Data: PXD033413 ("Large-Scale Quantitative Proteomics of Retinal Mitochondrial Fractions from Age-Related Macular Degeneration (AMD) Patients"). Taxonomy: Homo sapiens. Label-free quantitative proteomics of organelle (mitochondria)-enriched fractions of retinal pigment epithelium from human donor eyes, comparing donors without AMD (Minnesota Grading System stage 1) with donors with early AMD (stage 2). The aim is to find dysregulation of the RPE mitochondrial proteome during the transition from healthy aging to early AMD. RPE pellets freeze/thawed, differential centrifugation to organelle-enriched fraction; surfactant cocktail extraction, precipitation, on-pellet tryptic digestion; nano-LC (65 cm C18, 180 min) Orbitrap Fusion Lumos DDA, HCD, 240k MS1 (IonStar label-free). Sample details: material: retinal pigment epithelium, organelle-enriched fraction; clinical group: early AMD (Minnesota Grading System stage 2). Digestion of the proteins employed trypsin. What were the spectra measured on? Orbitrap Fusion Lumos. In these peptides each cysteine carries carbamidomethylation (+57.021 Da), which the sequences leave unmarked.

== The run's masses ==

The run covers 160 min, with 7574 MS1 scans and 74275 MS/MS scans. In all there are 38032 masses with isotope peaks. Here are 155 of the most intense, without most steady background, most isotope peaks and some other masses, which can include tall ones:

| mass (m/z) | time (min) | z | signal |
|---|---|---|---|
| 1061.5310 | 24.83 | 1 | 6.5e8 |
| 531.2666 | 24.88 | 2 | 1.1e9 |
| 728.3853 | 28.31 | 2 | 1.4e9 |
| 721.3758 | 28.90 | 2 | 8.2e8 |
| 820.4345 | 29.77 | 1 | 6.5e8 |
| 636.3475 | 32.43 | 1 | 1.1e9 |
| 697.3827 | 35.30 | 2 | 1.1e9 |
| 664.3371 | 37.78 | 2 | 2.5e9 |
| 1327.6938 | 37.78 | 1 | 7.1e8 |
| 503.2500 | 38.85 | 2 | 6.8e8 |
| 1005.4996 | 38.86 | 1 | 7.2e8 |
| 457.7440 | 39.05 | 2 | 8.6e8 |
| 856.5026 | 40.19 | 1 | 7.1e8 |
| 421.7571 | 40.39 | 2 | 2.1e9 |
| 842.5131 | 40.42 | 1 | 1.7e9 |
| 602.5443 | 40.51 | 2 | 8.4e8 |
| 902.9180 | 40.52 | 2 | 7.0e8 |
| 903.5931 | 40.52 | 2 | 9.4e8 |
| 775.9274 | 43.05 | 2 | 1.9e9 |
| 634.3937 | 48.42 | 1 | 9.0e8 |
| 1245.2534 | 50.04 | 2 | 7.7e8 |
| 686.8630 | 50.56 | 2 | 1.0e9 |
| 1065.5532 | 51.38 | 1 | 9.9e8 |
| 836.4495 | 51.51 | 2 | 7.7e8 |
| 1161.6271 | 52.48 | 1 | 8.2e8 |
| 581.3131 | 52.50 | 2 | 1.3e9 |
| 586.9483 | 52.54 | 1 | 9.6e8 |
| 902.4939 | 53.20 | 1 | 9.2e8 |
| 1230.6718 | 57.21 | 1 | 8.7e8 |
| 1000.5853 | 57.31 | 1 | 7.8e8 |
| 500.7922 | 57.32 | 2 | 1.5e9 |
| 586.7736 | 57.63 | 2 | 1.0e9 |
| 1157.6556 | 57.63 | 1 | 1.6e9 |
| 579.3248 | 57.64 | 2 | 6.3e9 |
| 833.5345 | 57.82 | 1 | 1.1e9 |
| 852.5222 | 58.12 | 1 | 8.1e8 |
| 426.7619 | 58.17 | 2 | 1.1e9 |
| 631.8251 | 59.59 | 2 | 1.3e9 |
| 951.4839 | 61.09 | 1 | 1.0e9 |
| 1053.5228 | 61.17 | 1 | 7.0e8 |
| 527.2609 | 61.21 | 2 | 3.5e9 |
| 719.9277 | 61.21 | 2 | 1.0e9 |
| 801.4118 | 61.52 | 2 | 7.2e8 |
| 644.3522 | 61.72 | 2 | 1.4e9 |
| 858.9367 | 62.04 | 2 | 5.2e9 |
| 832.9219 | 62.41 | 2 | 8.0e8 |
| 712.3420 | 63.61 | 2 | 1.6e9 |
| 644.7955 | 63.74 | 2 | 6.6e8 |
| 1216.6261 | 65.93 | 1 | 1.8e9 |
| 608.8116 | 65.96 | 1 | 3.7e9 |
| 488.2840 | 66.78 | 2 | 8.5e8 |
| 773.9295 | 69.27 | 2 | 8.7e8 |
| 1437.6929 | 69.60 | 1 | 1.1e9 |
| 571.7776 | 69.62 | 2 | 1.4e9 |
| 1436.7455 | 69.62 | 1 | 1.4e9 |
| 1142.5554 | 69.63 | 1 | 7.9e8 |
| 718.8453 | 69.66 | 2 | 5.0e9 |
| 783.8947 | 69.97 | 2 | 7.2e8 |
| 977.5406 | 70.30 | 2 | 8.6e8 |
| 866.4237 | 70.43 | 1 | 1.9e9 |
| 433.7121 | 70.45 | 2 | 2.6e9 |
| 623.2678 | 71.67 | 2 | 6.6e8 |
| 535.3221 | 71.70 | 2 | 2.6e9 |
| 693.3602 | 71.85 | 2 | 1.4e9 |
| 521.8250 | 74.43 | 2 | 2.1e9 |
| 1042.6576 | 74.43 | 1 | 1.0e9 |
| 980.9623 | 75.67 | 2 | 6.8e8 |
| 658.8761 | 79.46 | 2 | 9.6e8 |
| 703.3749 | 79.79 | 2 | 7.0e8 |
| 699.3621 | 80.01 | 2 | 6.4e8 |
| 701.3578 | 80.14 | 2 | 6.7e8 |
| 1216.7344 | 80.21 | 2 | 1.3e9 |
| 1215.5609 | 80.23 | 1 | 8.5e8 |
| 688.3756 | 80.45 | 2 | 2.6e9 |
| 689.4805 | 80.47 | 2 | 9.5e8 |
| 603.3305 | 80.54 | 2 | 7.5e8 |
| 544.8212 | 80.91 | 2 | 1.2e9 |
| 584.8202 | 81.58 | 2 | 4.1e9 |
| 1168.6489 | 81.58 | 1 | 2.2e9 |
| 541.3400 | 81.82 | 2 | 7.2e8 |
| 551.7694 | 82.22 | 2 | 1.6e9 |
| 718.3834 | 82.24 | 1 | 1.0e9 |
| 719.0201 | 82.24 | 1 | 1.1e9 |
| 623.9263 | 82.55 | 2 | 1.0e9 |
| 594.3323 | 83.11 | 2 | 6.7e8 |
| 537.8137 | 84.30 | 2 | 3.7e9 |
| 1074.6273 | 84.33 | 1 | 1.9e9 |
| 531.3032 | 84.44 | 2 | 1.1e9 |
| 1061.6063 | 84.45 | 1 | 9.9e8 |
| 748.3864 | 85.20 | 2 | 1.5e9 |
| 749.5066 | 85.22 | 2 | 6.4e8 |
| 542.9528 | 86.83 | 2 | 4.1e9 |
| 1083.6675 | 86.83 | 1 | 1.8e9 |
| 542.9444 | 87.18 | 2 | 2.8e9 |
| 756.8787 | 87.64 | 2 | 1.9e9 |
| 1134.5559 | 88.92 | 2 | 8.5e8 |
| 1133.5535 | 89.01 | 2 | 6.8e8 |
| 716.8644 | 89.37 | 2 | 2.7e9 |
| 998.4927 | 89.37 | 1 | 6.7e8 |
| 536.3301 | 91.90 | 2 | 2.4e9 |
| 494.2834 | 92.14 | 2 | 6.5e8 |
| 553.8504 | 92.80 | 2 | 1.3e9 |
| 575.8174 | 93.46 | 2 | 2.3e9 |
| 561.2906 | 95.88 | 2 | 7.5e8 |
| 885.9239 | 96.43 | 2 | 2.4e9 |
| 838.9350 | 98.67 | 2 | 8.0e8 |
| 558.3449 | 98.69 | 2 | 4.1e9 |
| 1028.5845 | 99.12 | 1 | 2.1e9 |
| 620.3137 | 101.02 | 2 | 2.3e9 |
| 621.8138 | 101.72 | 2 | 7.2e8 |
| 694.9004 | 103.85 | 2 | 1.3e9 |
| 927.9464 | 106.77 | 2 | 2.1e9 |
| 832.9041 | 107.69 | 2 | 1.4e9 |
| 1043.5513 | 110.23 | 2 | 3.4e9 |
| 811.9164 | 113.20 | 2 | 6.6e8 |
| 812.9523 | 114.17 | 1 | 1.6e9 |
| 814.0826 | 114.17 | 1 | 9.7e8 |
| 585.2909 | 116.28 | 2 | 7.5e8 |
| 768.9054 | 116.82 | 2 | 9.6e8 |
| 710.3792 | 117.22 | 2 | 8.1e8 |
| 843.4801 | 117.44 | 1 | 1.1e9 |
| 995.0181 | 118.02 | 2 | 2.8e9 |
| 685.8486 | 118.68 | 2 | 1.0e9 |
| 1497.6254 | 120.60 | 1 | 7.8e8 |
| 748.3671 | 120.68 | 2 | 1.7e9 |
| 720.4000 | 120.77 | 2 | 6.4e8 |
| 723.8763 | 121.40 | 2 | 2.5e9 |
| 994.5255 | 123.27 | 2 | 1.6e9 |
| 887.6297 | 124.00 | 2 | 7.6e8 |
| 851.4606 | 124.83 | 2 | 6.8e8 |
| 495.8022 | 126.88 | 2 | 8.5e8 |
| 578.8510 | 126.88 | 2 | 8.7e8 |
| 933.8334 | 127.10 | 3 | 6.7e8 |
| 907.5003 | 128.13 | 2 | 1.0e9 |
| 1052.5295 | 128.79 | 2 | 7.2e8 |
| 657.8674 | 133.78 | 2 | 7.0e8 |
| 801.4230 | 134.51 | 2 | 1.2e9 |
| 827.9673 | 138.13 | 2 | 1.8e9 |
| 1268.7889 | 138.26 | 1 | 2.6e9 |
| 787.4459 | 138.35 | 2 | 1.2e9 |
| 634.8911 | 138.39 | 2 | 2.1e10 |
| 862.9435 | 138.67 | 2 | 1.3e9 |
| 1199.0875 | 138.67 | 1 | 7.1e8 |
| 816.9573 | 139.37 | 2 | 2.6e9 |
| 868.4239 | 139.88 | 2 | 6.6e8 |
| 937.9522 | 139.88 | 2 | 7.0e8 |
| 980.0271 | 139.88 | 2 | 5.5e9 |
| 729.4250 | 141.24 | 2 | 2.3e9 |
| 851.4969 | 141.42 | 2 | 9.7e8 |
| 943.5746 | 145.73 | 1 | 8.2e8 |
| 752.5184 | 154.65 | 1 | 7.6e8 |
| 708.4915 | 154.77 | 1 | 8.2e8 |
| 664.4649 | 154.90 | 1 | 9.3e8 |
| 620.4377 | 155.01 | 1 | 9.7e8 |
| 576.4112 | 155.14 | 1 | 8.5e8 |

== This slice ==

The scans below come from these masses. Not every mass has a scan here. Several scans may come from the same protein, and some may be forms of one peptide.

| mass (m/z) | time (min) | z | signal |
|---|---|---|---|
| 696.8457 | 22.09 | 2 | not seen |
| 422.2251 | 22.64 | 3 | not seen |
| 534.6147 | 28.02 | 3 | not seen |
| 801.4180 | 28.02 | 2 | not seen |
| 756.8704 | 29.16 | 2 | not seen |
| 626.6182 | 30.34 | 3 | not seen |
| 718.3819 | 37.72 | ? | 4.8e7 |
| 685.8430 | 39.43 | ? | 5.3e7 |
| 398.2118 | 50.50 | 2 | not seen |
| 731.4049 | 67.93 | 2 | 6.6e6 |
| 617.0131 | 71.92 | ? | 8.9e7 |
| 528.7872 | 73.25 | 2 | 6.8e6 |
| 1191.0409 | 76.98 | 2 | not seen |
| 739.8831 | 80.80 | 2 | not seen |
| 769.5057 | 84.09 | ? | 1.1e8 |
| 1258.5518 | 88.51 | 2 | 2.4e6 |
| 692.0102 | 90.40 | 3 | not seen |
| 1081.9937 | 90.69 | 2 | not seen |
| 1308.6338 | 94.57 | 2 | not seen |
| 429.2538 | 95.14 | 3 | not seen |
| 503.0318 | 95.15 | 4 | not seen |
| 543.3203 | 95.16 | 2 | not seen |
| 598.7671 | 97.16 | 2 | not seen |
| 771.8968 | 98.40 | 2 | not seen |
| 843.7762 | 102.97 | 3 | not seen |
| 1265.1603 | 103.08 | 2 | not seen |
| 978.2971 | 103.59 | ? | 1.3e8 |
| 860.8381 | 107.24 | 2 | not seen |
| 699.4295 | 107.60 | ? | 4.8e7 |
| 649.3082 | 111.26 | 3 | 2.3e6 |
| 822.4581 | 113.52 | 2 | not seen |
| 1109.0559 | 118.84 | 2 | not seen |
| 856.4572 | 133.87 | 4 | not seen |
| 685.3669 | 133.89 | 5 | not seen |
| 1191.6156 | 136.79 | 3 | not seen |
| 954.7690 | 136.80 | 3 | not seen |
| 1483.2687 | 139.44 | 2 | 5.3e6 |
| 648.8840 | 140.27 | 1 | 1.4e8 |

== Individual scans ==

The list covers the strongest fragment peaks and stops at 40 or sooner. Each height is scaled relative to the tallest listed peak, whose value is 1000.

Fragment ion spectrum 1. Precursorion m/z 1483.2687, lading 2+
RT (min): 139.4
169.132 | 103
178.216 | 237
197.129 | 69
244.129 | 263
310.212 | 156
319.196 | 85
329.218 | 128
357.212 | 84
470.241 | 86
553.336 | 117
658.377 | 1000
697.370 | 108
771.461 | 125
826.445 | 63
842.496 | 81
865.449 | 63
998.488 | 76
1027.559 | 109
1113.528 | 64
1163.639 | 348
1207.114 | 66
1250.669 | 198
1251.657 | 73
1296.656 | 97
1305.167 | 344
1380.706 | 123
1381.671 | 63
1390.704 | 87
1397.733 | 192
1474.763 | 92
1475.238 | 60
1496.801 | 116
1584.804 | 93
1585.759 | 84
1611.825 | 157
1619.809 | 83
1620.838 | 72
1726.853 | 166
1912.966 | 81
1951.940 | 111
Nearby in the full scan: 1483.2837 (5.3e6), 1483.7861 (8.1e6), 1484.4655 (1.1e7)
Assignments: 319.196 (y3+ +TAK), 658.377 (y6+ +PIE), 771.461 (y7+ +I), 842.496 (y8+ +A), 1163.639 (y11+ +PSH), 1250.669 (y12+ +S), 1397.733 (y13+ +F), 1496.801 (y14+ +V), 1611.825 (y15+ +D), 1726.853 (y16+ +D), 1912.966 (y18+ +SV), 1207.114 (y22++), 1305.167 (y24++ +PV), 244.129 (b3+ +SVG), 357.212 (b4+ +I), 553.336 (b6+ +PV), 826.445 (b8+ +LC), 1380.706 (y13-NH3+), 1296.656 (y24-NH3++), 329.218 (a4+), 1474.763 (prec-NH3++), 169.132 (internal PV-CO), 197.129 (internal PV), 310.212 (internal IPV), 470.241 (internal PVLC), 697.370 (internal PVLCLN)
Match: SVGIPVLCLNSVDDVFSPSHAIPIETAK [very strong, 99%]
From: Phospholipase ABHD3 (ABHD3, Q8WU67)

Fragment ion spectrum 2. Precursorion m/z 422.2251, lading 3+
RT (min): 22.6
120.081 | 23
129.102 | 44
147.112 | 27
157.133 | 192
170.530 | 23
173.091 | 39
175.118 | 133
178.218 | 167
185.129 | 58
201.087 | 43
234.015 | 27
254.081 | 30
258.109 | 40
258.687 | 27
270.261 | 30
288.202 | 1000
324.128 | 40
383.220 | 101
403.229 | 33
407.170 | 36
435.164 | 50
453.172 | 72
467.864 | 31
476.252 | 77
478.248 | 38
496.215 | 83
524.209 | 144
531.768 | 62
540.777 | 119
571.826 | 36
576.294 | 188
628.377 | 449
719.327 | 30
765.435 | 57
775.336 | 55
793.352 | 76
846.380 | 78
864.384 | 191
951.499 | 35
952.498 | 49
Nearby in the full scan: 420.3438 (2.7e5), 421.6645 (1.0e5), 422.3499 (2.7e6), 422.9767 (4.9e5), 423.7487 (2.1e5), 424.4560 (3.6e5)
Assignments: 175.118 (y1+ +R), 288.202 (y2+ +I), 403.229 (y3+ +D), 628.377 (y5+ +PK), 765.435 (y6+ +H), 383.220 (y6++), 951.499 (y8+ +GE), 476.252 (y8++), 540.777 (y9++ +E), 576.294 (y10++ +A), 185.129 (b2+ +IA), 531.768 (y9-H2O++), 157.133 (a2+), 173.091 (internal AE-CO), 201.087 (internal AE), 258.109 (internal AEG), 324.128 (internal GEH), 453.172 (internal EGEH)
Match: IAEGEHPKDIR [very strong, 99%]
From: Dolichyl-diphosphooligosaccharide--protein glycosyltransferase subunit STT3B (STT3B, Q8TCJ2)

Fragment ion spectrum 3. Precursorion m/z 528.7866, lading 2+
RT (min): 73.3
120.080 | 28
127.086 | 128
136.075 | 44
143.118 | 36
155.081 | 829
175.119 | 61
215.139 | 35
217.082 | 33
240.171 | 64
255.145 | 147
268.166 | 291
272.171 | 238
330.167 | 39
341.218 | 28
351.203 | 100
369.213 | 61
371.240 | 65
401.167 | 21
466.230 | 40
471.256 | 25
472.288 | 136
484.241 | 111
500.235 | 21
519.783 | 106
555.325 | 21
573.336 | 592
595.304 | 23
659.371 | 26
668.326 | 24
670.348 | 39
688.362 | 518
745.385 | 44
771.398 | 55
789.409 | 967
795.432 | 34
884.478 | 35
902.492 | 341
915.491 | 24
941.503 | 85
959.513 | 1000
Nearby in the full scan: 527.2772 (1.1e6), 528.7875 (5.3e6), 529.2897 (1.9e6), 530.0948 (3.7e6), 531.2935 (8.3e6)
Assignments: 175.119 (y1+ +R), 789.409 (y7+), 268.166 (b3+ +AVP), 668.326 (b7+), 371.240 (y3-H2O+), 771.398 (y7-H2O+), 143.118 (a2+), 240.171 (a3+), 519.783 (prec-H2O++), 330.167 (internal DTL), 401.167 (internal GEVD)
Match: AVPGEVDTLR [strong, 85%]
From: Alpha-protein kinase 3 (ALPK3, Q96L96)

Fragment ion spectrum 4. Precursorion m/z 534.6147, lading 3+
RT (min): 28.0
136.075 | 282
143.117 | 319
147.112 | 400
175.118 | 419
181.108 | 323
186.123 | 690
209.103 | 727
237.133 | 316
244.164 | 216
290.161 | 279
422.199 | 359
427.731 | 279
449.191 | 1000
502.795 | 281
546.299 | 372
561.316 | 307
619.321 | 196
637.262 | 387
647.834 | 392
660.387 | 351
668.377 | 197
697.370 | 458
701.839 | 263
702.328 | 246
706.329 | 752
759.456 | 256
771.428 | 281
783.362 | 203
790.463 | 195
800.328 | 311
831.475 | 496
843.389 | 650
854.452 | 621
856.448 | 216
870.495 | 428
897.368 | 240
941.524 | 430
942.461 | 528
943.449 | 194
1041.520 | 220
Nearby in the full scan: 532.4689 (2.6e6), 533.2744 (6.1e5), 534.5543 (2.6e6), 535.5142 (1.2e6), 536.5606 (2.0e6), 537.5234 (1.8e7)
Assignments: 175.118 (y1+ +R), 546.299 (y6+), 706.329 (y7+ +C), 843.389 (y8+ +H), 422.199 (y8++), 942.461 (y9+ +V), 1041.520 (y10+ +V), 619.321 (y12++ +PV), 647.834 (y13++ +G), 697.370 (y14++ +V), 209.103 (b2+ +HA), 561.316 (b6+), 660.387 (b7+ +V), 759.456 (b8+ +V), 290.161 (b3-H2O+), 181.108 (a2+), 237.133 (internal VH)
Match: HAVGPVVVHCSAGVGR [very strong, 99%]
From: Receptor-type tyrosine-protein phosphatase zeta (PTPRZ1, P23471)

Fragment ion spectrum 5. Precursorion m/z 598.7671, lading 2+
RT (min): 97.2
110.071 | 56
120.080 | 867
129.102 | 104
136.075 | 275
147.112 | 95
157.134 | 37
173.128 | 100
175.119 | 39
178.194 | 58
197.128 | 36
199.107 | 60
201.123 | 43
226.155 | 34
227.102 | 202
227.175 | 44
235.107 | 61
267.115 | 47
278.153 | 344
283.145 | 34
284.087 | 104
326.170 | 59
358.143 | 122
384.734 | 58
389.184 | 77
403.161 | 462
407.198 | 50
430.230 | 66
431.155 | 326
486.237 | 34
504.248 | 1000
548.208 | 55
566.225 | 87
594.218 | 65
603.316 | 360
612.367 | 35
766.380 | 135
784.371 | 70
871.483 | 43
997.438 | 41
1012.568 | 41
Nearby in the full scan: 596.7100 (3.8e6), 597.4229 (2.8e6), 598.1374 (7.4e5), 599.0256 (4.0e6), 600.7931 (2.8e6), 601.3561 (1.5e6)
Assignments: 147.112 (y1+ +K), 278.153 (y2+ +M), 407.198 (y3+ +E), 504.248 (y4+ +P), 603.316 (y5+ +V), 766.380 (y6+ +Y), 284.087 (b3+ +[-17.0265]-QGD), 431.155 (b4+ +F), 594.218 (b5+ +Y), 129.102 (y1-H2O+), 389.184 (y3-H2O+), 486.237 (y4-H2O+), 403.161 (a4+), 566.225 (a5+), 197.128 (internal VP), 199.107 (internal PE-CO), 227.102 (internal PE), 326.170 (internal VPE), 358.143 (internal PEM), 120.080 (imm(F)), 136.075 (imm(Y))
Match: [-17.0265]-QGDFYVPEMK [very strong, 99%]
From: Testis-expressed protein 264 (TEX264, Q9Y6I9)

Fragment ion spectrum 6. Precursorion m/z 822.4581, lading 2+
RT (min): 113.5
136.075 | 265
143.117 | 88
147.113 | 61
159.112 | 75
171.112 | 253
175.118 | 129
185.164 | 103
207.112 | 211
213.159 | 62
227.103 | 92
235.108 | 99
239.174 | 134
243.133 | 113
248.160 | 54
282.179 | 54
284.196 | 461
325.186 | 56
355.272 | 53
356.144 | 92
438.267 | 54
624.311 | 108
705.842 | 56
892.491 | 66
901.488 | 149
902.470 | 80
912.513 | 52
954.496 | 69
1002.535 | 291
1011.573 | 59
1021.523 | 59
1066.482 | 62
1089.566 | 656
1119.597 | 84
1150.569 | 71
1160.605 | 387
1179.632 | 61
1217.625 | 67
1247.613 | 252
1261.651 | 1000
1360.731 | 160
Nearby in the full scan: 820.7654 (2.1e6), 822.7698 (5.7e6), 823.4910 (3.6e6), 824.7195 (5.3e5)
Assignments: 175.118 (y1+ +R), 901.488 (y9+), 1002.535 (y10+ +T), 1089.566 (y11+ +S), 1160.605 (y12+ +A), 1261.651 (y13+ +T), 1360.731 (y14+ +V), 171.112 (b2+ +VA), 284.196 (b3+ +L), 143.117 (a2+), 185.164 (internal LV-CO), 213.159 (internal LV)
Match: VALVTASTD[-18.0106]GIGFAIAR [moderate, 75%]
From: Dehydrogenase/reductase SDR family member 4 (DHRS4, Q9BTZ2) (or a close relative), if the peptide is right

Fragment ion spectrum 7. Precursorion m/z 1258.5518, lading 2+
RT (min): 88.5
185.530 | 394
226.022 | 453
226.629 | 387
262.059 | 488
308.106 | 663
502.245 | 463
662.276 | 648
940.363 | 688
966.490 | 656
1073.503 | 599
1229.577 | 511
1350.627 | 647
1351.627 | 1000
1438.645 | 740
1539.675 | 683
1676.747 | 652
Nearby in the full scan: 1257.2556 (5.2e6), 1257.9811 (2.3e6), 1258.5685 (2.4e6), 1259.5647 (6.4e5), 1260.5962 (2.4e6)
Assignments: 502.245 (y4+), 662.276 (y5+ +C), 940.363 (y7+ +YD), 1350.627 (y11+), 308.106 (b2+ +FC), 1351.627 (y11+ isotope)
Match: FCFDAISHTSPVTLYDCHSMK [strong, 90%]
From: Polypeptide N-acetylgalactosaminyltransferase 10 (GALNT10, Q86SR1)

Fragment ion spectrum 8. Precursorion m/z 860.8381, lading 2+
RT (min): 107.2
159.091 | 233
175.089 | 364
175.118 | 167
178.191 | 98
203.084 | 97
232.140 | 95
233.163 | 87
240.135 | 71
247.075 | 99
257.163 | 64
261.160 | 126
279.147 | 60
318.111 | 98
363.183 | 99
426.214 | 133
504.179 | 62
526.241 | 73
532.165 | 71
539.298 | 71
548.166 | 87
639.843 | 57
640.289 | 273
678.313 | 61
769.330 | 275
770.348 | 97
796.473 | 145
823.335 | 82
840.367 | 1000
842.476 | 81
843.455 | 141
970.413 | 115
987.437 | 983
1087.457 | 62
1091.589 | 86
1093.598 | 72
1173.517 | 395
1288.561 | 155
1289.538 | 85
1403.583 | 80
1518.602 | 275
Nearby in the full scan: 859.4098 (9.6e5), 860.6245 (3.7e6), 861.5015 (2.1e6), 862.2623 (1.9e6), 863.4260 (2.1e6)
Assignments: 175.118 (y1+ +R), 232.140 (y2+ +G), 363.183 (y3+ +M), 526.241 (y4+ +Y), 640.289 (y5+ +N), 769.330 (y6+ +E), 840.367 (y7+ +A), 987.437 (y8+ +F), 1173.517 (y9+ +W), 1288.561 (y10+ +D), 1403.583 (y11+ +S[+27.9949]), 1518.602 (y12+ +D), 203.084 (b2+ +AM), 318.111 (b3+ +D), 548.166 (b5+ +S[+27.9949]D), 823.335 (y7-NH3+), 970.413 (y8-NH3+), 175.089 (a2+), 247.075 (internal MD), 532.165 (internal DS[+27.9949]DW), 159.091 (imm(W))
Match: AMDS[+27.9949]DWFAENYMGR [strong, 90%]
From: Trifunctional enzyme subunit beta, mitochondrial (HADHB, P55084)

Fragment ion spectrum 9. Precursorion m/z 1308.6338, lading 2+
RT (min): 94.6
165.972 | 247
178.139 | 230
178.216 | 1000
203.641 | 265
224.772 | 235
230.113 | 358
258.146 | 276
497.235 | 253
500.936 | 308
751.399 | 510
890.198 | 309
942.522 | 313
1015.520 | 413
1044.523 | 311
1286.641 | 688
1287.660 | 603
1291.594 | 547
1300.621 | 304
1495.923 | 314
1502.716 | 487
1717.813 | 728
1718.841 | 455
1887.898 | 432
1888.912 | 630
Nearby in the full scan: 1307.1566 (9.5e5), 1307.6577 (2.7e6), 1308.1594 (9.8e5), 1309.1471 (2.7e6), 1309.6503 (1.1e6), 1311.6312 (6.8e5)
Assignments: 751.399 (y6+), 1015.520 (y8+ +TY), 1286.641 (y11+ +GTL), 1502.716 (y13+ +TD), 1717.813 (y15+ +SQ), 1887.898 (y17+ +GL), 258.146 (b3+ +GVT), 497.235 (b5-H2O+), 1888.912 (y17+ isotope)
Match: GVTQEVDGLSQTDGTLTYFDKVDK [strong, 90%]
From: Phospholipid-transporting ATPase IG (ATP11C, Q8NB49)

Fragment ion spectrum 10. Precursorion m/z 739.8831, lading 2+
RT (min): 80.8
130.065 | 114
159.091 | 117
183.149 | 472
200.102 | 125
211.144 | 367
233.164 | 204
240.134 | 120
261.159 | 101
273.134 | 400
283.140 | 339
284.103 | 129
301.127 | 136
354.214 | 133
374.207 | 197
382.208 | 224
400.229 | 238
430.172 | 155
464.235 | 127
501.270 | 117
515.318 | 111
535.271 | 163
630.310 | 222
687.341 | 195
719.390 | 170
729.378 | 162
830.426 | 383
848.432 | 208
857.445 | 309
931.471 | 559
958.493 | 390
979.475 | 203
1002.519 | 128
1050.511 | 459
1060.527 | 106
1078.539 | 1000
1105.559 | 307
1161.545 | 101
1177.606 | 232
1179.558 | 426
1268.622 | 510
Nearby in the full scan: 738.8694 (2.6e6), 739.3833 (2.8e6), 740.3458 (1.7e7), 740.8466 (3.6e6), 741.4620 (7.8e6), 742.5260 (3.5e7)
Assignments: 400.229 (y4+), 687.341 (y7+ +ASE), 857.445 (y9+ +GL), 958.493 (y10+ +T), 1105.559 (y11+ +F), 1268.622 (y12+ +Y), 211.144 (b2+ +PI), 374.207 (b3+ +Y), 183.149 (a2+)
Match: PIYFTGLASEPGAR [strong, 90%]
From: Sortilin (SORT1, Q99523)

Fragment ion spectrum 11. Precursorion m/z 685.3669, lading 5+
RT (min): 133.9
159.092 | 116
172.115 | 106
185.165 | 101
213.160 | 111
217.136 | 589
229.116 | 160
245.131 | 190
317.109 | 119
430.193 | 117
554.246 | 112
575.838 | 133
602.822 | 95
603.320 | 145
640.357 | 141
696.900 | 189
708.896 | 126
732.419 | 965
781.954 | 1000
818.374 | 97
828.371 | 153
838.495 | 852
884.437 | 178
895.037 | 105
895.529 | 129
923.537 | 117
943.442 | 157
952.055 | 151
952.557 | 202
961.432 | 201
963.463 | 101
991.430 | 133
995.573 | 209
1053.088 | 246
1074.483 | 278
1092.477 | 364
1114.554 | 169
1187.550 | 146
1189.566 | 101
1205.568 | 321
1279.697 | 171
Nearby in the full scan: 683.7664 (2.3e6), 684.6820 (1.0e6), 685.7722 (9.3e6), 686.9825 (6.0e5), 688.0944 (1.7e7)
Assignments: 575.838 (y10++), 1279.697 (y11+ +E), 640.357 (y11++), 696.900 (y12++ +I), 732.419 (y13++ +A), 781.954 (y14++ +V), 838.495 (y15++ +I), 895.037 (y16++ +I), 923.537 (y17++ +G), 952.055 (y18++ +G), 995.573 (y19++ +S), 1053.088 (y20++ +D), 245.131 (b2+ +ML), 828.371 (b7+), 991.430 (b8+ +Y), 1092.477 (b9+ +T), 1205.568 (b10+ +I), 1187.550 (b10-H2O+), 217.136 (a2+), 185.165 (internal IV-CO), 213.160 (internal IV), 229.116 (internal LD), 317.109 (internal DSGG), 952.557 (y18++ isotope)
Match: MLEGPHYYTILDSGGIIVAIEHSSRPINVIK [very strong, 99%]
From: Sortilin (SORT1, Q99523)

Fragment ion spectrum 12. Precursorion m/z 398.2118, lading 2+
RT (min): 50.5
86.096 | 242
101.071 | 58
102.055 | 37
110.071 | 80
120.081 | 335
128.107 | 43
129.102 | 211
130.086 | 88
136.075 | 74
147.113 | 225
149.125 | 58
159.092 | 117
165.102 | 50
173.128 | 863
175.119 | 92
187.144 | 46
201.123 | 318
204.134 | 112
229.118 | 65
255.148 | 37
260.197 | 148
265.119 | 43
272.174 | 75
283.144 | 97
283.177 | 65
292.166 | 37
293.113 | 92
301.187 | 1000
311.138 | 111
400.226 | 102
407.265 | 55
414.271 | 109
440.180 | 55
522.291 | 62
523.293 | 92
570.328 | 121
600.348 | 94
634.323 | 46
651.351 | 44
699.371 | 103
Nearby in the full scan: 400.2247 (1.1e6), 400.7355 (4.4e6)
Assignments: 147.113 (y1+ +K), 129.102 (y1-H2O+), 130.086 (y1-NH3+), 283.144 (b3-NH3+), 272.174 (a3+), 120.081 (imm(F))
Match: KGNAFMK [weak, 60%]
From: Intraflagellar transport protein 172 homolog (IFT172, Q9UG01), if the peptide is right

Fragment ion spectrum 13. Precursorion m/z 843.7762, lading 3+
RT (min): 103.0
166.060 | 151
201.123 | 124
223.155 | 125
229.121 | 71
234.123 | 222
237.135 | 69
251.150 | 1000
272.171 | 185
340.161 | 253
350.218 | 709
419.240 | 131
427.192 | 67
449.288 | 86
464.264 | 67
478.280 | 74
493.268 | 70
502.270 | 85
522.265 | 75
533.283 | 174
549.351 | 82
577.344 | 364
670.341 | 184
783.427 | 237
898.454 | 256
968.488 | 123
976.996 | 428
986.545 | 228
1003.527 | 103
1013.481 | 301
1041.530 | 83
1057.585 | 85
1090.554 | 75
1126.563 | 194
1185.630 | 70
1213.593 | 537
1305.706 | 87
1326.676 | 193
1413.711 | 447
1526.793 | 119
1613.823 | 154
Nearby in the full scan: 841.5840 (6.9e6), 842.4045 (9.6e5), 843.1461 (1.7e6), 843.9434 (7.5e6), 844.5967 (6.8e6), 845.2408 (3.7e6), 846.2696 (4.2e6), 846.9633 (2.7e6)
Assignments: 272.171 (y2+ +PR), 419.240 (y3+ +F), 533.283 (y4+ +N), 670.341 (y5+ +H), 783.427 (y6+ +L), 898.454 (y7+ +D), 1013.481 (y8+ +D), 1126.563 (y9+ +L), 1213.593 (y10+ +S), 1326.676 (y11+ +L), 1413.711 (y12+ +S), 1526.793 (y13+ +L), 1613.823 (y14+ +S), 976.996 (y18++), 1090.554 (y21++ +VGA), 251.150 (b2+ +LH), 350.218 (b3+ +V), 449.288 (b4+ +V), 577.344 (b6+ +GA), 1003.527 (b11+), 502.270 (b11++), 968.488 (y18-NH3++), 493.268 (b11-H2O++), 1185.630 (b13-H2O+), 223.155 (a2+), 549.351 (a6+), 201.123 (internal SL), 237.135 (internal HV), 340.161 (internal PGGQ), 427.192 (internal PGGQS)
Match: LHVVGAPGGQSLSLSLDDLHNFPR [very strong, 99%]
From: Sulfite oxidase, mitochondrial (SUOX, P51687)

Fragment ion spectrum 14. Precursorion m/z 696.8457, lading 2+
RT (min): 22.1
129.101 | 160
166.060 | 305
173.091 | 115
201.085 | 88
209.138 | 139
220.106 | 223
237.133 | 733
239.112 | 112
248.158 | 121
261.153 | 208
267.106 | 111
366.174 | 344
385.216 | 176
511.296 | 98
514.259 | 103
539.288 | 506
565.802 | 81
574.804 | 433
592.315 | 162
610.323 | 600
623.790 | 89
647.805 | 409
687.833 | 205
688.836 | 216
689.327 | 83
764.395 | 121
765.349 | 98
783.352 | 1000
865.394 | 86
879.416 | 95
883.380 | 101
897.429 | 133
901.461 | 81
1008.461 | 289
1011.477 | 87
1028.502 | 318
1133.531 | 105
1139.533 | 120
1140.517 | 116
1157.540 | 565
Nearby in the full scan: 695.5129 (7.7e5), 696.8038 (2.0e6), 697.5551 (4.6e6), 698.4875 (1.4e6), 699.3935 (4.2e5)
Assignments: 248.158 (y2+ +TK), 385.216 (y3+ +H), 610.323 (y5+ +PQ), 879.416 (y8+ +PGD), 574.804 (y10++ +IR), 514.259 (b4+), 783.352 (b7+ +PGD), 1008.461 (b9+ +PQ), 623.790 (b11++ +HT), 129.101 (y1-H2O+), 592.315 (y5-H2O+), 565.802 (y10-H2O++), 765.349 (b7-H2O+), 687.833 (prec-H2O++)
Match: EDIRPGDPQHTK [very strong, 99%]
From: Polypeptide N-acetylgalactosaminyltransferase 10 (GALNT10, Q86SR1)

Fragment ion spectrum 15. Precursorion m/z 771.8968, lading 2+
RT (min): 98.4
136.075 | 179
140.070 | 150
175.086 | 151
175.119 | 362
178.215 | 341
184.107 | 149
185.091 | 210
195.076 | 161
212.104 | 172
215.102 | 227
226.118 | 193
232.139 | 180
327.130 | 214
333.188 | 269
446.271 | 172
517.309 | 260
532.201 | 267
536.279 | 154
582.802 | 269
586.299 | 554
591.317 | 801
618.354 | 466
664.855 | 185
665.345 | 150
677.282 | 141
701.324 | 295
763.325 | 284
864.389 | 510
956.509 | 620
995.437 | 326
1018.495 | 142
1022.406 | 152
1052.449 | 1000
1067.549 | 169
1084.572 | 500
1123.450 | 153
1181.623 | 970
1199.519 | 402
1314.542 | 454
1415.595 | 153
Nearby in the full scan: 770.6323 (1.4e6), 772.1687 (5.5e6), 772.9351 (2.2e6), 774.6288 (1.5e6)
Assignments: 175.119 (y1+ +R), 232.139 (y2+ +G), 333.188 (y3+ +T), 446.271 (y4+ +L), 517.309 (y5+ +A), 618.354 (y6+ +T), 956.509 (y9+ +D[-18.0106]QL), 1084.572 (y10+ +Q), 1181.623 (y11+ +P), 591.317 (y11++), 664.855 (y12++ +F), 215.102 (b2+ +VD), 1067.549 (y10-NH3+), 582.802 (y11-NH3++), 226.118 (internal PQ)
Match: VDFPQD[-18.0106]QLTALTGR [strong, 85%]
From: Malate dehydrogenase, mitochondrial (MDH2, P40926)

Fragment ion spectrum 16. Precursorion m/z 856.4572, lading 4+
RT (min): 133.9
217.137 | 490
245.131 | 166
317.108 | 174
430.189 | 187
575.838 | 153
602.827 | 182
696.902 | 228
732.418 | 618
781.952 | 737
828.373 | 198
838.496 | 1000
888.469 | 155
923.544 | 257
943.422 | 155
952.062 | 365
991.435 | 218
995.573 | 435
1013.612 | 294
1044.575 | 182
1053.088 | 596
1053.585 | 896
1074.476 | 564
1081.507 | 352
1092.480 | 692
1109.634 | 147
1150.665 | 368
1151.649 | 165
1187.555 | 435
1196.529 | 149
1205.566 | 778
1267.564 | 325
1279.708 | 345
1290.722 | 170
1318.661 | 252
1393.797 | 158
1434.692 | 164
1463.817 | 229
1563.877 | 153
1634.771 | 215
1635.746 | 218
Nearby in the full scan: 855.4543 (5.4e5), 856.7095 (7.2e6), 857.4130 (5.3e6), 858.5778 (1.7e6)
Same neutral mass as scan 11, at another charge and at about the same time. Shared peaks include scan 11's y12++, y13++, y14++, y15++, y17++, y18++, y19++ and y20++.
Assignments: 1013.612 (y9+), 1150.665 (y10+ +H), 575.838 (y10++), 1279.708 (y11+ +E), 696.902 (y12++ +I), 1463.817 (y13+ +A), 732.418 (y13++), 781.952 (y14++ +V), 838.496 (y15++ +I), 923.544 (y17++ +GI), 952.062 (y18++ +G), 995.573 (y19++ +S), 1053.088 (y20++ +D), 1109.634 (y21++ +L), 245.131 (b2+ +ML), 828.373 (b7+), 991.435 (b8+ +Y), 1092.480 (b9+ +T), 1205.566 (b10+ +I), 1318.661 (b11+ +L), 1634.771 (b15+), 1044.575 (y20-NH3++), 1074.476 (b9-H2O+), 1187.555 (b10-H2O+), 217.137 (a2+), 317.108 (internal DSGG), 1053.585 (y20++ isotope)
Match: MLEGPHYYTILDSGGIIVAIEHSSRPINVIK [very strong, 99%]
From: Sortilin (SORT1, Q99523)

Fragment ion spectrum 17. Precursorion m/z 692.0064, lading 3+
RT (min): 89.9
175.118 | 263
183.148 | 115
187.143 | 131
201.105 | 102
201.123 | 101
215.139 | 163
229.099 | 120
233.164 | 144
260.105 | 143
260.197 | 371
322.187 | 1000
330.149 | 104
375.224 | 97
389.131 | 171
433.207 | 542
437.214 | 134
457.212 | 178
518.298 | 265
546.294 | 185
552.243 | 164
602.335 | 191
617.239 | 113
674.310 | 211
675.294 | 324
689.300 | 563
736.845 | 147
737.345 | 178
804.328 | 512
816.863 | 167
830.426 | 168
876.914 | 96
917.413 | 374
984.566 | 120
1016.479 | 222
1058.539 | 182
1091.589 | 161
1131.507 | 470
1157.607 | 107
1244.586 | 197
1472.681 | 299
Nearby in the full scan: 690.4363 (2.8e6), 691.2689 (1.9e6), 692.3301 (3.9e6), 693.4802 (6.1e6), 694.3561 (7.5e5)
Assignments: 175.118 (y1+ +R), 322.187 (y2+ +F), 437.214 (y3+ +D), 552.243 (y4+ +D), 689.300 (y5+ +H), 804.328 (y6+ +D), 917.413 (y7+ +I), 1016.479 (y8+ +V), 1131.507 (y9+ +D), 1244.586 (y10+ +I), 1472.681 (y12+ +PM), 736.845 (y12++), 816.863 (y13++ +C), 602.335 (b5+), 830.426 (b7+ +PM), 1058.539 (b9+ +ID), 1157.607 (b10+ +V), 876.914 (b15++), 187.143 (internal TI-CO), 201.105 (internal PM-CO), 215.139 (internal TI), 229.099 (internal PM), 260.105 (internal VC), 389.131 (internal CPM), 457.212 (internal PMID), 737.345 (y12++ isotope)
Match: KTIVCPMIDVIDHDDFR [very strong, 99%]
From: Polypeptide N-acetylgalactosaminyltransferase 10 (GALNT10, Q86SR1)

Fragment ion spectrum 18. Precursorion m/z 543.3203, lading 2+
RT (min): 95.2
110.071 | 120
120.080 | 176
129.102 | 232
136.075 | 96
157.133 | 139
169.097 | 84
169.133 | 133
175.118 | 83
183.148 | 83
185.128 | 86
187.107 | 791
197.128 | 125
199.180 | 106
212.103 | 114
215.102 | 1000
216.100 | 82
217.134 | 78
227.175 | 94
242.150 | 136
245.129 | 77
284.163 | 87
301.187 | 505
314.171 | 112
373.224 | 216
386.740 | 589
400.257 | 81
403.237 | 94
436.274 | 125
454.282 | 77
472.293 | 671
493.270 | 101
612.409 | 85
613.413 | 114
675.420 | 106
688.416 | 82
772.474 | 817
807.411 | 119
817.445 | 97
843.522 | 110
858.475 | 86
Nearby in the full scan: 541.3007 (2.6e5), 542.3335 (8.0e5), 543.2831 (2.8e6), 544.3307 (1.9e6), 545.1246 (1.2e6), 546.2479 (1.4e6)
Assignments: 301.187 (y3+ +PGK), 400.257 (y4+ +V), 675.420 (y6+ +FK), 772.474 (y7+ +P), 386.740 (y7++), 436.274 (y8++ +V), 215.102 (b2+ +DV), 314.171 (b3+ +V), 129.102 (y1-H2O+), 284.163 (y3-NH3+), 187.107 (a2+), 169.133 (internal VP-CO), 197.128 (internal VP), 217.134 (internal PF-CO), 245.129 (internal PF), 373.224 (internal PFK), 472.293 (internal VPFK), 120.080 (imm(F))
Match: DVVPFKVPGK [very strong, 99%]
From: Trifunctional enzyme subunit beta, mitochondrial (HADHB, P55084)

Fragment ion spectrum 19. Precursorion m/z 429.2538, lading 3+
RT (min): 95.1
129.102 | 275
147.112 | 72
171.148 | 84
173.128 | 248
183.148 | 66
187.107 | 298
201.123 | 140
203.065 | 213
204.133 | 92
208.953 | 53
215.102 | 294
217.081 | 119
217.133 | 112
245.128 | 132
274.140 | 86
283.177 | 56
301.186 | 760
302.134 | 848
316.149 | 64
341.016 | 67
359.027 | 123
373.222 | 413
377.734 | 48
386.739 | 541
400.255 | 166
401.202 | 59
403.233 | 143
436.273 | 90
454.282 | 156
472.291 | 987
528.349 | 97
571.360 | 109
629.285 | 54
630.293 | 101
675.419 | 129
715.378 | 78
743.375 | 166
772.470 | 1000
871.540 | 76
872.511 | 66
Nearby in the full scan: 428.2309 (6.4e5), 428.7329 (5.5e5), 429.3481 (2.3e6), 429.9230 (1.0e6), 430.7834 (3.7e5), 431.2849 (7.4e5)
Compared with scan 18, the neutral mass is about 200.11 Da heavier. Shared peaks include scan 18's y3+, y4+, y6+, y7+, y7++ and y8++.
Assignments: 147.112 (y1+ +K), 204.133 (y2+ +G), 301.186 (y3+ +P), 400.255 (y4+ +V), 528.349 (y5+ +K), 675.419 (y6+ +F), 772.470 (y7+ +P), 386.739 (y7++), 871.540 (y8+ +V), 436.273 (y8++), 201.123 (b2+ +LS), 316.149 (b3+ +D), 129.102 (y1-H2O+), 187.107 (y2-NH3+), 283.177 (y3-H2O+), 173.128 (a2+), 203.065 (internal SD), 215.102 (internal DV), 217.133 (internal PF-CO), 245.128 (internal PF), 302.134 (internal SDV), 373.222 (internal PFK), 401.202 (internal SDVV), 472.291 (internal VPFK)
Match: LSDVVPFKVPGK [very strong, 99%]
From: Trifunctional enzyme subunit beta, mitochondrial (HADHB, P55084)

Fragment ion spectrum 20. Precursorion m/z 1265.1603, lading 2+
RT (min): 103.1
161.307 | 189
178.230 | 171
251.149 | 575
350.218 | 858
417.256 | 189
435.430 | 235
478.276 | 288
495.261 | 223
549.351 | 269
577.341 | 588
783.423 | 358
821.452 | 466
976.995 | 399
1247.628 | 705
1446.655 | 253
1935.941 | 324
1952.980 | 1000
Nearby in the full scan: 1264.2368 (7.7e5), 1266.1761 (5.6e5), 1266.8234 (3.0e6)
Same neutral mass as scan 13, at another charge and at about the same time. The peaks in common include that scan's b2+, b3+, b6+, y6+ and y18++.
Assignments: 783.423 (y6+), 1952.980 (y18+), 976.995 (y18++), 251.149 (b2+ +LH), 350.218 (b3+ +V), 577.341 (b6+ +VGA), 1935.941 (y18-NH3+), 549.351 (a6+)
Match: LHVVGAPGGQSLSLSLDDLHNFPR [weak, 60%]
From: Sulfite oxidase, mitochondrial (SUOX, P51687), if the peptide is right

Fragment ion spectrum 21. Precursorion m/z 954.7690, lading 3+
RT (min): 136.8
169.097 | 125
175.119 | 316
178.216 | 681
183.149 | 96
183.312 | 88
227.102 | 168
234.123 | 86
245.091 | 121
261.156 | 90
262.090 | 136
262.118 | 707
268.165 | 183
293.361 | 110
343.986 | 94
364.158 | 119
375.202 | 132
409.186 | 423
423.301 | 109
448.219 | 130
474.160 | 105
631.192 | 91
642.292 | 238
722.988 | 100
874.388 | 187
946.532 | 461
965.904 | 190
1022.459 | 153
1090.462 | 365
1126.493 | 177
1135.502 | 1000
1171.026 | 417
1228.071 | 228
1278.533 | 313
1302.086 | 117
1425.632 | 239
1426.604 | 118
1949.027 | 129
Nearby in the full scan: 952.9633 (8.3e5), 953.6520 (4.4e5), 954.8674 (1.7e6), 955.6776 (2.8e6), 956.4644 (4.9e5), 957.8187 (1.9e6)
Assignments: 175.119 (y1+ +R), 448.219 (y4+ +SAD), 642.292 (y6+ +GH), 874.388 (y8+ +TM), 1090.462 (y10+ +SE), 1278.533 (y12+ +ST), 1425.632 (y13+ +F), 965.904 (y18++), 1022.459 (y19++ +L), 1135.502 (y21++ +PE), 1171.026 (y22++ +A), 262.118 (b2+ +FN), 409.186 (b3+ +F), 1126.493 (y21-H2O++), 245.091 (b2-NH3+), 234.123 (a2+), 169.097 (internal AP), 227.102 (internal PE), 268.165 (internal PAV), 375.202 (internal NFL)
Match: FNFLAPELPAVSEFSTSETMGHSADR with a sodium ion in place of a proton (+21.982 Da) (unlocalised) [strong, 90%]
From: Trifunctional enzyme subunit beta, mitochondrial (HADHB, P55084)

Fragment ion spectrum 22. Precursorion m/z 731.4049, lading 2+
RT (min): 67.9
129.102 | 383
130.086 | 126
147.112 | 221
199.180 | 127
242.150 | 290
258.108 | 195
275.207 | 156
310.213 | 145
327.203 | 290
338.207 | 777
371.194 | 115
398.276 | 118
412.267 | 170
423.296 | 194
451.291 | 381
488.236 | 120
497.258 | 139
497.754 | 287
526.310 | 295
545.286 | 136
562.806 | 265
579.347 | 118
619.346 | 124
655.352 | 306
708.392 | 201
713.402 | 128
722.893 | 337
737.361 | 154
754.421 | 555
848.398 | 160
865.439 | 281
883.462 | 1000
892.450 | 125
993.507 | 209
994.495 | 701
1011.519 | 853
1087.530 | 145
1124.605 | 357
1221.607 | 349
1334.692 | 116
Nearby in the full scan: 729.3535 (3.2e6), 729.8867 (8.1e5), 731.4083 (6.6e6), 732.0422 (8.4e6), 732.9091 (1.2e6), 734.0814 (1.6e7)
Assignments: 147.112 (y1+ +K), 275.207 (y2+ +K), 412.267 (y3+ +H), 526.310 (y4+ +N), 655.352 (y5+ +E), 754.421 (y6+ +V), 883.462 (y7+ +E), 1011.519 (y8+ +Q), 1124.605 (y9+ +L), 562.806 (y9++), 619.346 (y10++ +L), 338.207 (b3+ +[-17.0265]-QLL), 451.291 (b4+ +L), 579.347 (b5+ +Q), 708.392 (b6+ +E), 129.102 (y1-H2O+), 130.086 (y1-NH3+), 993.507 (y8-H2O+), 994.495 (y8-NH3+), 497.258 (y8-H2O++), 497.754 (y8-NH3++), 310.213 (a3+), 423.296 (a4+), 722.893 (prec-NH3++), 242.150 (internal LQ), 258.108 (internal QE), 371.194 (internal LQE)
Match: [-17.0265]-QLLLQEVENHKK [very strong, 99%]
From: Vesicle transport protein SEC20 (BNIP1, Q12981)

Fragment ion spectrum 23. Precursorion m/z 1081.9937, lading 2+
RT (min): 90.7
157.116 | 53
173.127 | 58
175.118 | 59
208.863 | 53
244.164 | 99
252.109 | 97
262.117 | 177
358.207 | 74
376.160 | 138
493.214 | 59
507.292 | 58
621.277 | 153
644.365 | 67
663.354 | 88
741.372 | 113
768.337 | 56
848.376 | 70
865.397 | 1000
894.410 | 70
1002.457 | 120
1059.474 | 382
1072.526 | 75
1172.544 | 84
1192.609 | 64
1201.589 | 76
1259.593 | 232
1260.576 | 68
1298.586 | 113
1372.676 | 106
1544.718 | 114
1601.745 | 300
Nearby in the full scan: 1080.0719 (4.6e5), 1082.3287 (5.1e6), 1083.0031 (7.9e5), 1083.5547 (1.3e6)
Assignments: 175.118 (y1+ +R), 493.214 (y4+ +TGC), 621.277 (y6+ +GA), 768.337 (y7+ +F), 865.397 (y8+ +P), 1002.457 (y9+ +H), 1059.474 (y10+ +G), 1172.544 (y11+ +L), 1259.593 (y12+ +S), 1372.676 (y13+ +L), 1544.718 (y15+ +GS[+27.9949]), 1601.745 (y16+ +G), 894.410 (y17++ +W), 262.117 (b2+ +FN), 376.160 (b3+ +N), 1298.586 (b12+), 848.376 (y8-NH3+)
Match: FNNWGGS[+27.9949]LSLGHPFGATGCR [strong, 85%]
From: Trifunctional enzyme subunit beta, mitochondrial (HADHB, P55084)

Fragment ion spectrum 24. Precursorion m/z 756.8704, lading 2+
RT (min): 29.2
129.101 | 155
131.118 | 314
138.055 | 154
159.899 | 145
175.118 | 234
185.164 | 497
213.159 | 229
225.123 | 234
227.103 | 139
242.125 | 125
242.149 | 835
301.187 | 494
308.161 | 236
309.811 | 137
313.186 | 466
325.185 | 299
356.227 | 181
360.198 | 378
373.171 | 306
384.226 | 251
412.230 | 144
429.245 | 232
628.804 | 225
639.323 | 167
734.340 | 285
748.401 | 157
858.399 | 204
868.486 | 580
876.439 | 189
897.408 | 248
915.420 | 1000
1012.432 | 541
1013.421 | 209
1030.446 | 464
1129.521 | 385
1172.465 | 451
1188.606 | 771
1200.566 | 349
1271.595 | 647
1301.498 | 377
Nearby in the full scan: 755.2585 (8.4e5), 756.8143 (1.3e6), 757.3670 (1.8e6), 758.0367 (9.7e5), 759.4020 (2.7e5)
Assignments: nothing assigned
Match: no peptide assigned

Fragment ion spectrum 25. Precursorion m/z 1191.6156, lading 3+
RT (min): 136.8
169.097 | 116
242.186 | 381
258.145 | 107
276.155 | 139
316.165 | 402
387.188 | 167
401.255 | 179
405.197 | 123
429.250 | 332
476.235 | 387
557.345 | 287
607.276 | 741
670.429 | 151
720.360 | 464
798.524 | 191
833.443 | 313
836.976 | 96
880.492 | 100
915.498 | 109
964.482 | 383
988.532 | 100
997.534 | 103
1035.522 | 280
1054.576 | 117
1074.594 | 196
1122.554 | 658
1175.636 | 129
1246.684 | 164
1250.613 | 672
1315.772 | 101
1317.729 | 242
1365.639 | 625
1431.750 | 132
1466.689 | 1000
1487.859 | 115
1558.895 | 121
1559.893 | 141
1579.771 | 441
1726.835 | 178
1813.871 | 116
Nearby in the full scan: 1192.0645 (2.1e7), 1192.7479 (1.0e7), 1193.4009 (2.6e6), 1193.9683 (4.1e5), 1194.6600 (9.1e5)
Assignments: 276.155 (y2+ +EK), 405.197 (y3+ +E), 476.235 (y4+ +A), 607.276 (y5+ +M), 720.360 (y6+ +I), 833.443 (y7+ +L), 964.482 (y8+ +M), 1035.522 (y9+ +A), 1122.554 (y10+ +S), 1250.613 (y12+ +GA), 1365.639 (y13+ +D), 1466.689 (y14+ +T), 1579.771 (y15+ +L), 1726.835 (y16+ +F), 1813.871 (y17+ +S), 242.186 (b2+ +LK), 557.345 (b5+ +PAF), 670.429 (b6+ +I), 798.524 (b7+ +K), 1315.772 (b12+), 1487.859 (b14+ +TA), 1558.895 (b15+ +A), 836.976 (b16++ +N), 880.492 (b17++ +S), 997.534 (b19++ +SF), 258.145 (y2-H2O+), 387.188 (y3-H2O+), 915.498 (b18-NH3++), 988.532 (b19-H2O++), 169.097 (internal PA), 316.165 (internal PAF), 429.250 (internal PAFI), 1559.893 (b15+ isotope)
Match: LKPAFIKPYGTVTAANSSFLTDGASAMLIMAEEK [very strong, 99%]
From: Trifunctional enzyme subunit beta, mitochondrial (HADHB, P55084)

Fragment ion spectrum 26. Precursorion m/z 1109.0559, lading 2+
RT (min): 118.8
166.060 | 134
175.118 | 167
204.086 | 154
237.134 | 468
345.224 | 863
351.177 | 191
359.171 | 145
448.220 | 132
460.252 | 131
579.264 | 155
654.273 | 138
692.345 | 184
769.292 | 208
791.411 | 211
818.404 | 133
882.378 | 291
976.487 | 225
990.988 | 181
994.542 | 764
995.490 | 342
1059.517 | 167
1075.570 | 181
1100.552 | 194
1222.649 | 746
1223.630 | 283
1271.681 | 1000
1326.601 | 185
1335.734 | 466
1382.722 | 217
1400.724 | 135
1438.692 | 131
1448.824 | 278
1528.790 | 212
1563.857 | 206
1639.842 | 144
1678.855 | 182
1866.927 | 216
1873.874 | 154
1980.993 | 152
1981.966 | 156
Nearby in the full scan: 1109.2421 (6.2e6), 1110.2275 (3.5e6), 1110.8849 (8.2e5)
Assignments: 175.118 (y1+ +R), 345.224 (y3+ +GL), 460.252 (y4+ +D), 994.542 (y9+), 1222.649 (y11+ +LD), 1335.734 (y12+ +I), 1448.824 (y13+ +L), 1563.857 (y14+ +D), 1678.855 (y15+ +D), 1866.927 (y17+ +GM), 1980.993 (y18+ +N), 990.988 (y18++), 1059.517 (y19++ +H), 237.134 (b2+ +VH), 351.177 (b3+ +N), 654.273 (b6+ +GMD), 769.292 (b7+ +D), 882.378 (b8+ +L), 1100.552 (prec-NH3++)
Match: VHNGMDDLILDGHNILDGLR [very strong, 99%]
From: Golgi SNAP receptor complex member 2 (GOSR2, O14653)
Apparently also in the isolation window: ASAFALQEQPVVNAVIDDTTK (2+), giving 448.220 (b5+), 579.264 (y5+), 692.345 (y6+), 791.411 (y7+), 818.404 (b8+), 976.487 (y9+), 1271.681 (y12+), 1528.790 (y14+)

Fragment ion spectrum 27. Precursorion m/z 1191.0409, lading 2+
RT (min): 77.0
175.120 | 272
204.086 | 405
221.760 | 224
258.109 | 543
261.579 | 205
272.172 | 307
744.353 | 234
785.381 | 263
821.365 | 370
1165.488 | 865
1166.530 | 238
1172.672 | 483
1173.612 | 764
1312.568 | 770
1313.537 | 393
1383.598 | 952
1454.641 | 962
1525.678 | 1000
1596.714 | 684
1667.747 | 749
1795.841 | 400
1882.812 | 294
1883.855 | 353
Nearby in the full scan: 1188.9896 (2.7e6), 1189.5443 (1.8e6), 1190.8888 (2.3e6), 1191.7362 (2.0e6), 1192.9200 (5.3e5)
Assignments: 175.120 (y1+ +R), 821.365 (y7+), 1165.488 (y11+), 1312.568 (y12+ +F), 1383.598 (y13+ +A), 1454.641 (y14+ +A), 1525.678 (y15+ +A), 1596.714 (y16+ +A), 1667.747 (y17+ +A), 258.109 (b3+ +GEA), 785.381 (b10+)
Match: GEAVAASGAAAAAAFGESAGQMSNER [strong, 90%]
From: Protein FAM177A1 (FAM177A1, Q8N128)

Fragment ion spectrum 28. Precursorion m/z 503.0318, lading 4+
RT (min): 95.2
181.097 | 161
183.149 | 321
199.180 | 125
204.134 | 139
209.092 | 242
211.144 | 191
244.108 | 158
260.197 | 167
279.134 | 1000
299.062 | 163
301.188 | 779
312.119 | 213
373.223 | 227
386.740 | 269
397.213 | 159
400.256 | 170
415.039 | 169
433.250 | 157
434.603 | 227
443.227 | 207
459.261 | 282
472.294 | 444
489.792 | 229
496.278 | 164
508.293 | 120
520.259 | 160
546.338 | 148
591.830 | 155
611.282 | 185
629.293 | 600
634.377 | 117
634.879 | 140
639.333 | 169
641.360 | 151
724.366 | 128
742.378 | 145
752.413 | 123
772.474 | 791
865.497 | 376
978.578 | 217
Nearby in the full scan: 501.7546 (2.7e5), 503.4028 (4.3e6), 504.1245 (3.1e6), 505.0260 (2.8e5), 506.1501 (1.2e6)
Assignments: nothing assigned
Match: no peptide assigned

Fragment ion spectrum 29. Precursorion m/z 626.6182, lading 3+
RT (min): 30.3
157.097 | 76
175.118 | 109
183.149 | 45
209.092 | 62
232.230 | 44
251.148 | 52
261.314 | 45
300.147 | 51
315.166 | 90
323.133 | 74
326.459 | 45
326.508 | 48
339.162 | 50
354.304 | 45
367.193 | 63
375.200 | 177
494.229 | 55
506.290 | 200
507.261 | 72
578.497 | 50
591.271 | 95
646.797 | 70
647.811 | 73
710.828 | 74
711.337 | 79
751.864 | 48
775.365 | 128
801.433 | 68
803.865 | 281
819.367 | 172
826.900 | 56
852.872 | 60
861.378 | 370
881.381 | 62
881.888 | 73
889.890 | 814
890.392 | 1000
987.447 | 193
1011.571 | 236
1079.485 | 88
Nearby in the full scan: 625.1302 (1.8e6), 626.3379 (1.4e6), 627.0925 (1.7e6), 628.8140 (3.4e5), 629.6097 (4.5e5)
Assignments: 175.118 (y1+ +R), 375.200 (y3+ +AE), 591.271 (y5+ +TD), 819.367 (y7+ +PM), 1079.485 (y9+ +PY), 646.797 (y11++ +GR), 710.828 (y12++ +Q), 775.365 (y13++ +E), 803.865 (y14++ +G), 861.378 (y15++ +N[+0.9840]), 889.890 (y16++ +G), 157.097 (b2+ +VG), 852.872 (y15-NH3++), 881.381 (y16-NH3++), 881.888 (y16-NH3++ isotope), 890.392 (y16++ isotope)
Match: VGN[+0.9840]GEQGRPYPMTDAER [strong, 90%]
From: Polypeptide N-acetylgalactosaminyltransferase 10 (GALNT10, Q86SR1)

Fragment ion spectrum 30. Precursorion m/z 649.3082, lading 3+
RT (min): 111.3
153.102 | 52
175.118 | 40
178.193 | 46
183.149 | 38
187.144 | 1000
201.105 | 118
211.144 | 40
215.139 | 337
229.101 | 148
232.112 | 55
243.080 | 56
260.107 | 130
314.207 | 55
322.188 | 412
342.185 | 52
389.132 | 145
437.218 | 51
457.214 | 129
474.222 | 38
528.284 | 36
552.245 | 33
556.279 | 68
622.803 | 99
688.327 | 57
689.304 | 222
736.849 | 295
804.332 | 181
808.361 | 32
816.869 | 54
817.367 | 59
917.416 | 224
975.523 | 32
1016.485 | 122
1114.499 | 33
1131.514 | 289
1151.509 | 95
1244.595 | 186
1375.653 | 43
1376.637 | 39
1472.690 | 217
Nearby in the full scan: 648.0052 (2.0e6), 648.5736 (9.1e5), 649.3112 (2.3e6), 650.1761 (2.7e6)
Against scan 17, this peptide measures about 128.09 Da lighter. Recurring here: that scan's y6+, y7+, y8+, y9+, y10+, y12+, y12++ and y13++.
Assignments: 175.118 (y1+ +R), 322.188 (y2+ +F), 437.218 (y3+ +D), 552.245 (y4+ +D), 689.304 (y5+ +H), 804.332 (y6+ +D), 917.416 (y7+ +I), 1016.485 (y8+ +V), 1131.514 (y9+ +D), 1244.595 (y10+ +I), 622.803 (y10++), 1375.653 (y11+ +M), 688.327 (y11++), 1472.690 (y12+ +P), 736.849 (y12++), 816.869 (y13++ +C), 215.139 (b2+ +TI), 314.207 (b3+ +V), 1114.499 (y9-NH3+), 808.361 (y13-NH3++), 187.144 (a2+), 201.105 (internal PM-CO), 229.101 (internal PM), 232.112 (internal VC-CO), 260.107 (internal VC), 342.185 (internal PMI), 389.132 (internal CPM), 457.214 (internal PMID), 556.279 (internal PMIDV), 817.367 (y13++ isotope)
Match: TIVCPMIDVIDHDDFR [very strong, 99%]
From: Polypeptide N-acetylgalactosaminyltransferase 10 (GALNT10, Q86SR1)

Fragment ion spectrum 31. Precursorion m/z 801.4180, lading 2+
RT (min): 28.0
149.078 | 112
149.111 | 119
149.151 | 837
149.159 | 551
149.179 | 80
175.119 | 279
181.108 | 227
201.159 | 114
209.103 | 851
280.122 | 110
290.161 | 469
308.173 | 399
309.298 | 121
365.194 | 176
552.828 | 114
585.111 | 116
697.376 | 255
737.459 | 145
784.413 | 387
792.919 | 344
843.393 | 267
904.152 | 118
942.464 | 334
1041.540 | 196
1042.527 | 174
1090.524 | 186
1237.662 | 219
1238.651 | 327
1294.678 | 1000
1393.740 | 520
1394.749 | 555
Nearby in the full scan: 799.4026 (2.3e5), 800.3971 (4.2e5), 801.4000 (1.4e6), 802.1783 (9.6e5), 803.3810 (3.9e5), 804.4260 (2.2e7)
Same neutral mass as scan 4, at another charge and at about the same time. Recurring here: that scan's b2+, y1+, y8+, y9+, y10+ and y14++.
Assignments: 175.119 (y1+ +R), 843.393 (y8+), 942.464 (y9+ +V), 1041.540 (y10+ +V), 1237.662 (y12+ +PV), 1294.678 (y13+ +G), 1393.740 (y14+ +V), 697.376 (y14++), 209.103 (b2+ +HA), 308.173 (b3+ +V), 365.194 (b4+ +G), 290.161 (b3-H2O+), 181.108 (a2+), 792.919 (prec-NH3++), 1394.749 (y14+ isotope)
Match: HAVGPVVVHCSAGVGR [strong, 90%]
From: Receptor-type tyrosine-protein phosphatase zeta (PTPRZ1, P23471)

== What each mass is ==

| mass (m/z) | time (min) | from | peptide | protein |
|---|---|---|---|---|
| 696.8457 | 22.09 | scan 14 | EDIRPGDPQHTK | GALNT10 |
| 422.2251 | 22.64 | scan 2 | IAEGEHPKDIR | STT3B |
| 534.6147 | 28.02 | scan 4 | HAVGPVVVHCSAGVGR | PTPRZ1 |
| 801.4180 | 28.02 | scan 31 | HAVGPVVVHCSAGVGR | PTPRZ1 |
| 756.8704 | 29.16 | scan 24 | unlabelled | - |
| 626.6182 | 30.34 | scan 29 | VGN[+0.9840]GEQGRPYPMTDAER | GALNT10 |
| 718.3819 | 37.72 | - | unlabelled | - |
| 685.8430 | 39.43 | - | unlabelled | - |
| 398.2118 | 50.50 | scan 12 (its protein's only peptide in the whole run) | KGNAFMK (uncertain) | IFT172, if the peptide is right (rests on one peptide) |
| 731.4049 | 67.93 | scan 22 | [-17.0265]-QLLLQEVENHKK | BNIP1 |
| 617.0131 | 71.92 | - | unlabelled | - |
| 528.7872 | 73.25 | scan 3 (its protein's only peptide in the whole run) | AVPGEVDTLR | ALPK3 (rests on one peptide) |
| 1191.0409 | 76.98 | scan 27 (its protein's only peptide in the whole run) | GEAVAASGAAAAAAFGESAGQMSNER | FAM177A1 (rests on one peptide) |
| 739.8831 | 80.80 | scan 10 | PIYFTGLASEPGAR | SORT1 |
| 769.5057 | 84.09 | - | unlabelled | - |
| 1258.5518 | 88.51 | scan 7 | FCFDAISHTSPVTLYDCHSMK | GALNT10 |
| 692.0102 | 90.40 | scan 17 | KTIVCPMIDVIDHDDFR | GALNT10 |
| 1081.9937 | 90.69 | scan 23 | FNNWGGS[+27.9949]LSLGHPFGATGCR | HADHB |
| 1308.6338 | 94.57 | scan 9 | GVTQEVDGLSQTDGTLTYFDKVDK | ATP11C |
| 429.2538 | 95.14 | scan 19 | LSDVVPFKVPGK | HADHB |
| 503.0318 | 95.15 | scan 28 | unlabelled | - |
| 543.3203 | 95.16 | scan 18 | DVVPFKVPGK | HADHB |
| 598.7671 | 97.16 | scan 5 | [-17.0265]-QGDFYVPEMK | TEX264 |
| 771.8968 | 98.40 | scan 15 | VDFPQD[-18.0106]QLTALTGR | MDH2 |
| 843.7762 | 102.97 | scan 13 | LHVVGAPGGQSLSLSLDDLHNFPR | SUOX |
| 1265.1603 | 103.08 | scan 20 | LHVVGAPGGQSLSLSLDDLHNFPR (uncertain) | SUOX, if the peptide is right |
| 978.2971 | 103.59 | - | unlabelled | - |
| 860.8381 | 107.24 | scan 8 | AMDS[+27.9949]DWFAENYMGR | HADHB |
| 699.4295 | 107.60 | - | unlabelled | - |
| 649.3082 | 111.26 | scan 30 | TIVCPMIDVIDHDDFR | GALNT10 |
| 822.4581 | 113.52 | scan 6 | VALVTASTD[-18.0106]GIGFAIAR (uncertain) | DHRS4 (or a close relative), if the peptide is right |
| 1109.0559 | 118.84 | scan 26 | VHNGMDDLILDGHNILDGLR | GOSR2 |
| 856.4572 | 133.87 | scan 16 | MLEGPHYYTILDSGGIIVAIEHSSRPINVIK | SORT1 |
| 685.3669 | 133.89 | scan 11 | MLEGPHYYTILDSGGIIVAIEHSSRPINVIK | SORT1 |
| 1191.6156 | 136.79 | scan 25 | LKPAFIKPYGTVTAANSSFLTDGASAMLIMAEEK | HADHB |
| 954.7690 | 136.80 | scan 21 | FNFLAPELPAVSEFSTSETMGHSADR with a sodium ion in place of a proton (+21.982 Da); the site is not settled | HADHB |
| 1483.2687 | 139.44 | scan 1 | SVGIPVLCLNSVDDVFSPSHAIPIETAK | ABHD3 |
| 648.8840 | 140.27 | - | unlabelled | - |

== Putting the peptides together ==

- Scans 7, 14, 17, 29 and 30: 5 peptides of Polypeptide N-acetylgalactosaminyltransferase 10 (GALNT10, Q86SR1). These scans cover residues 87-103, 259-275, 509-520 and 522-542 of its 603 residues.
- Scans 8, 18, 19, 21, 23 and 25: 6 peptides of Trifunctional enzyme subunit beta, mitochondrial (HADHB, P55084). These scans cover residues 204-229, 261-272, 292-325, 392-405 and 417-436 of its 474 residues.
- Scans 10, 11 and 16: 2 peptides of Sortilin (SORT1, Q99523). These scans cover residues 518-548 and 566-579 of its 831 residues.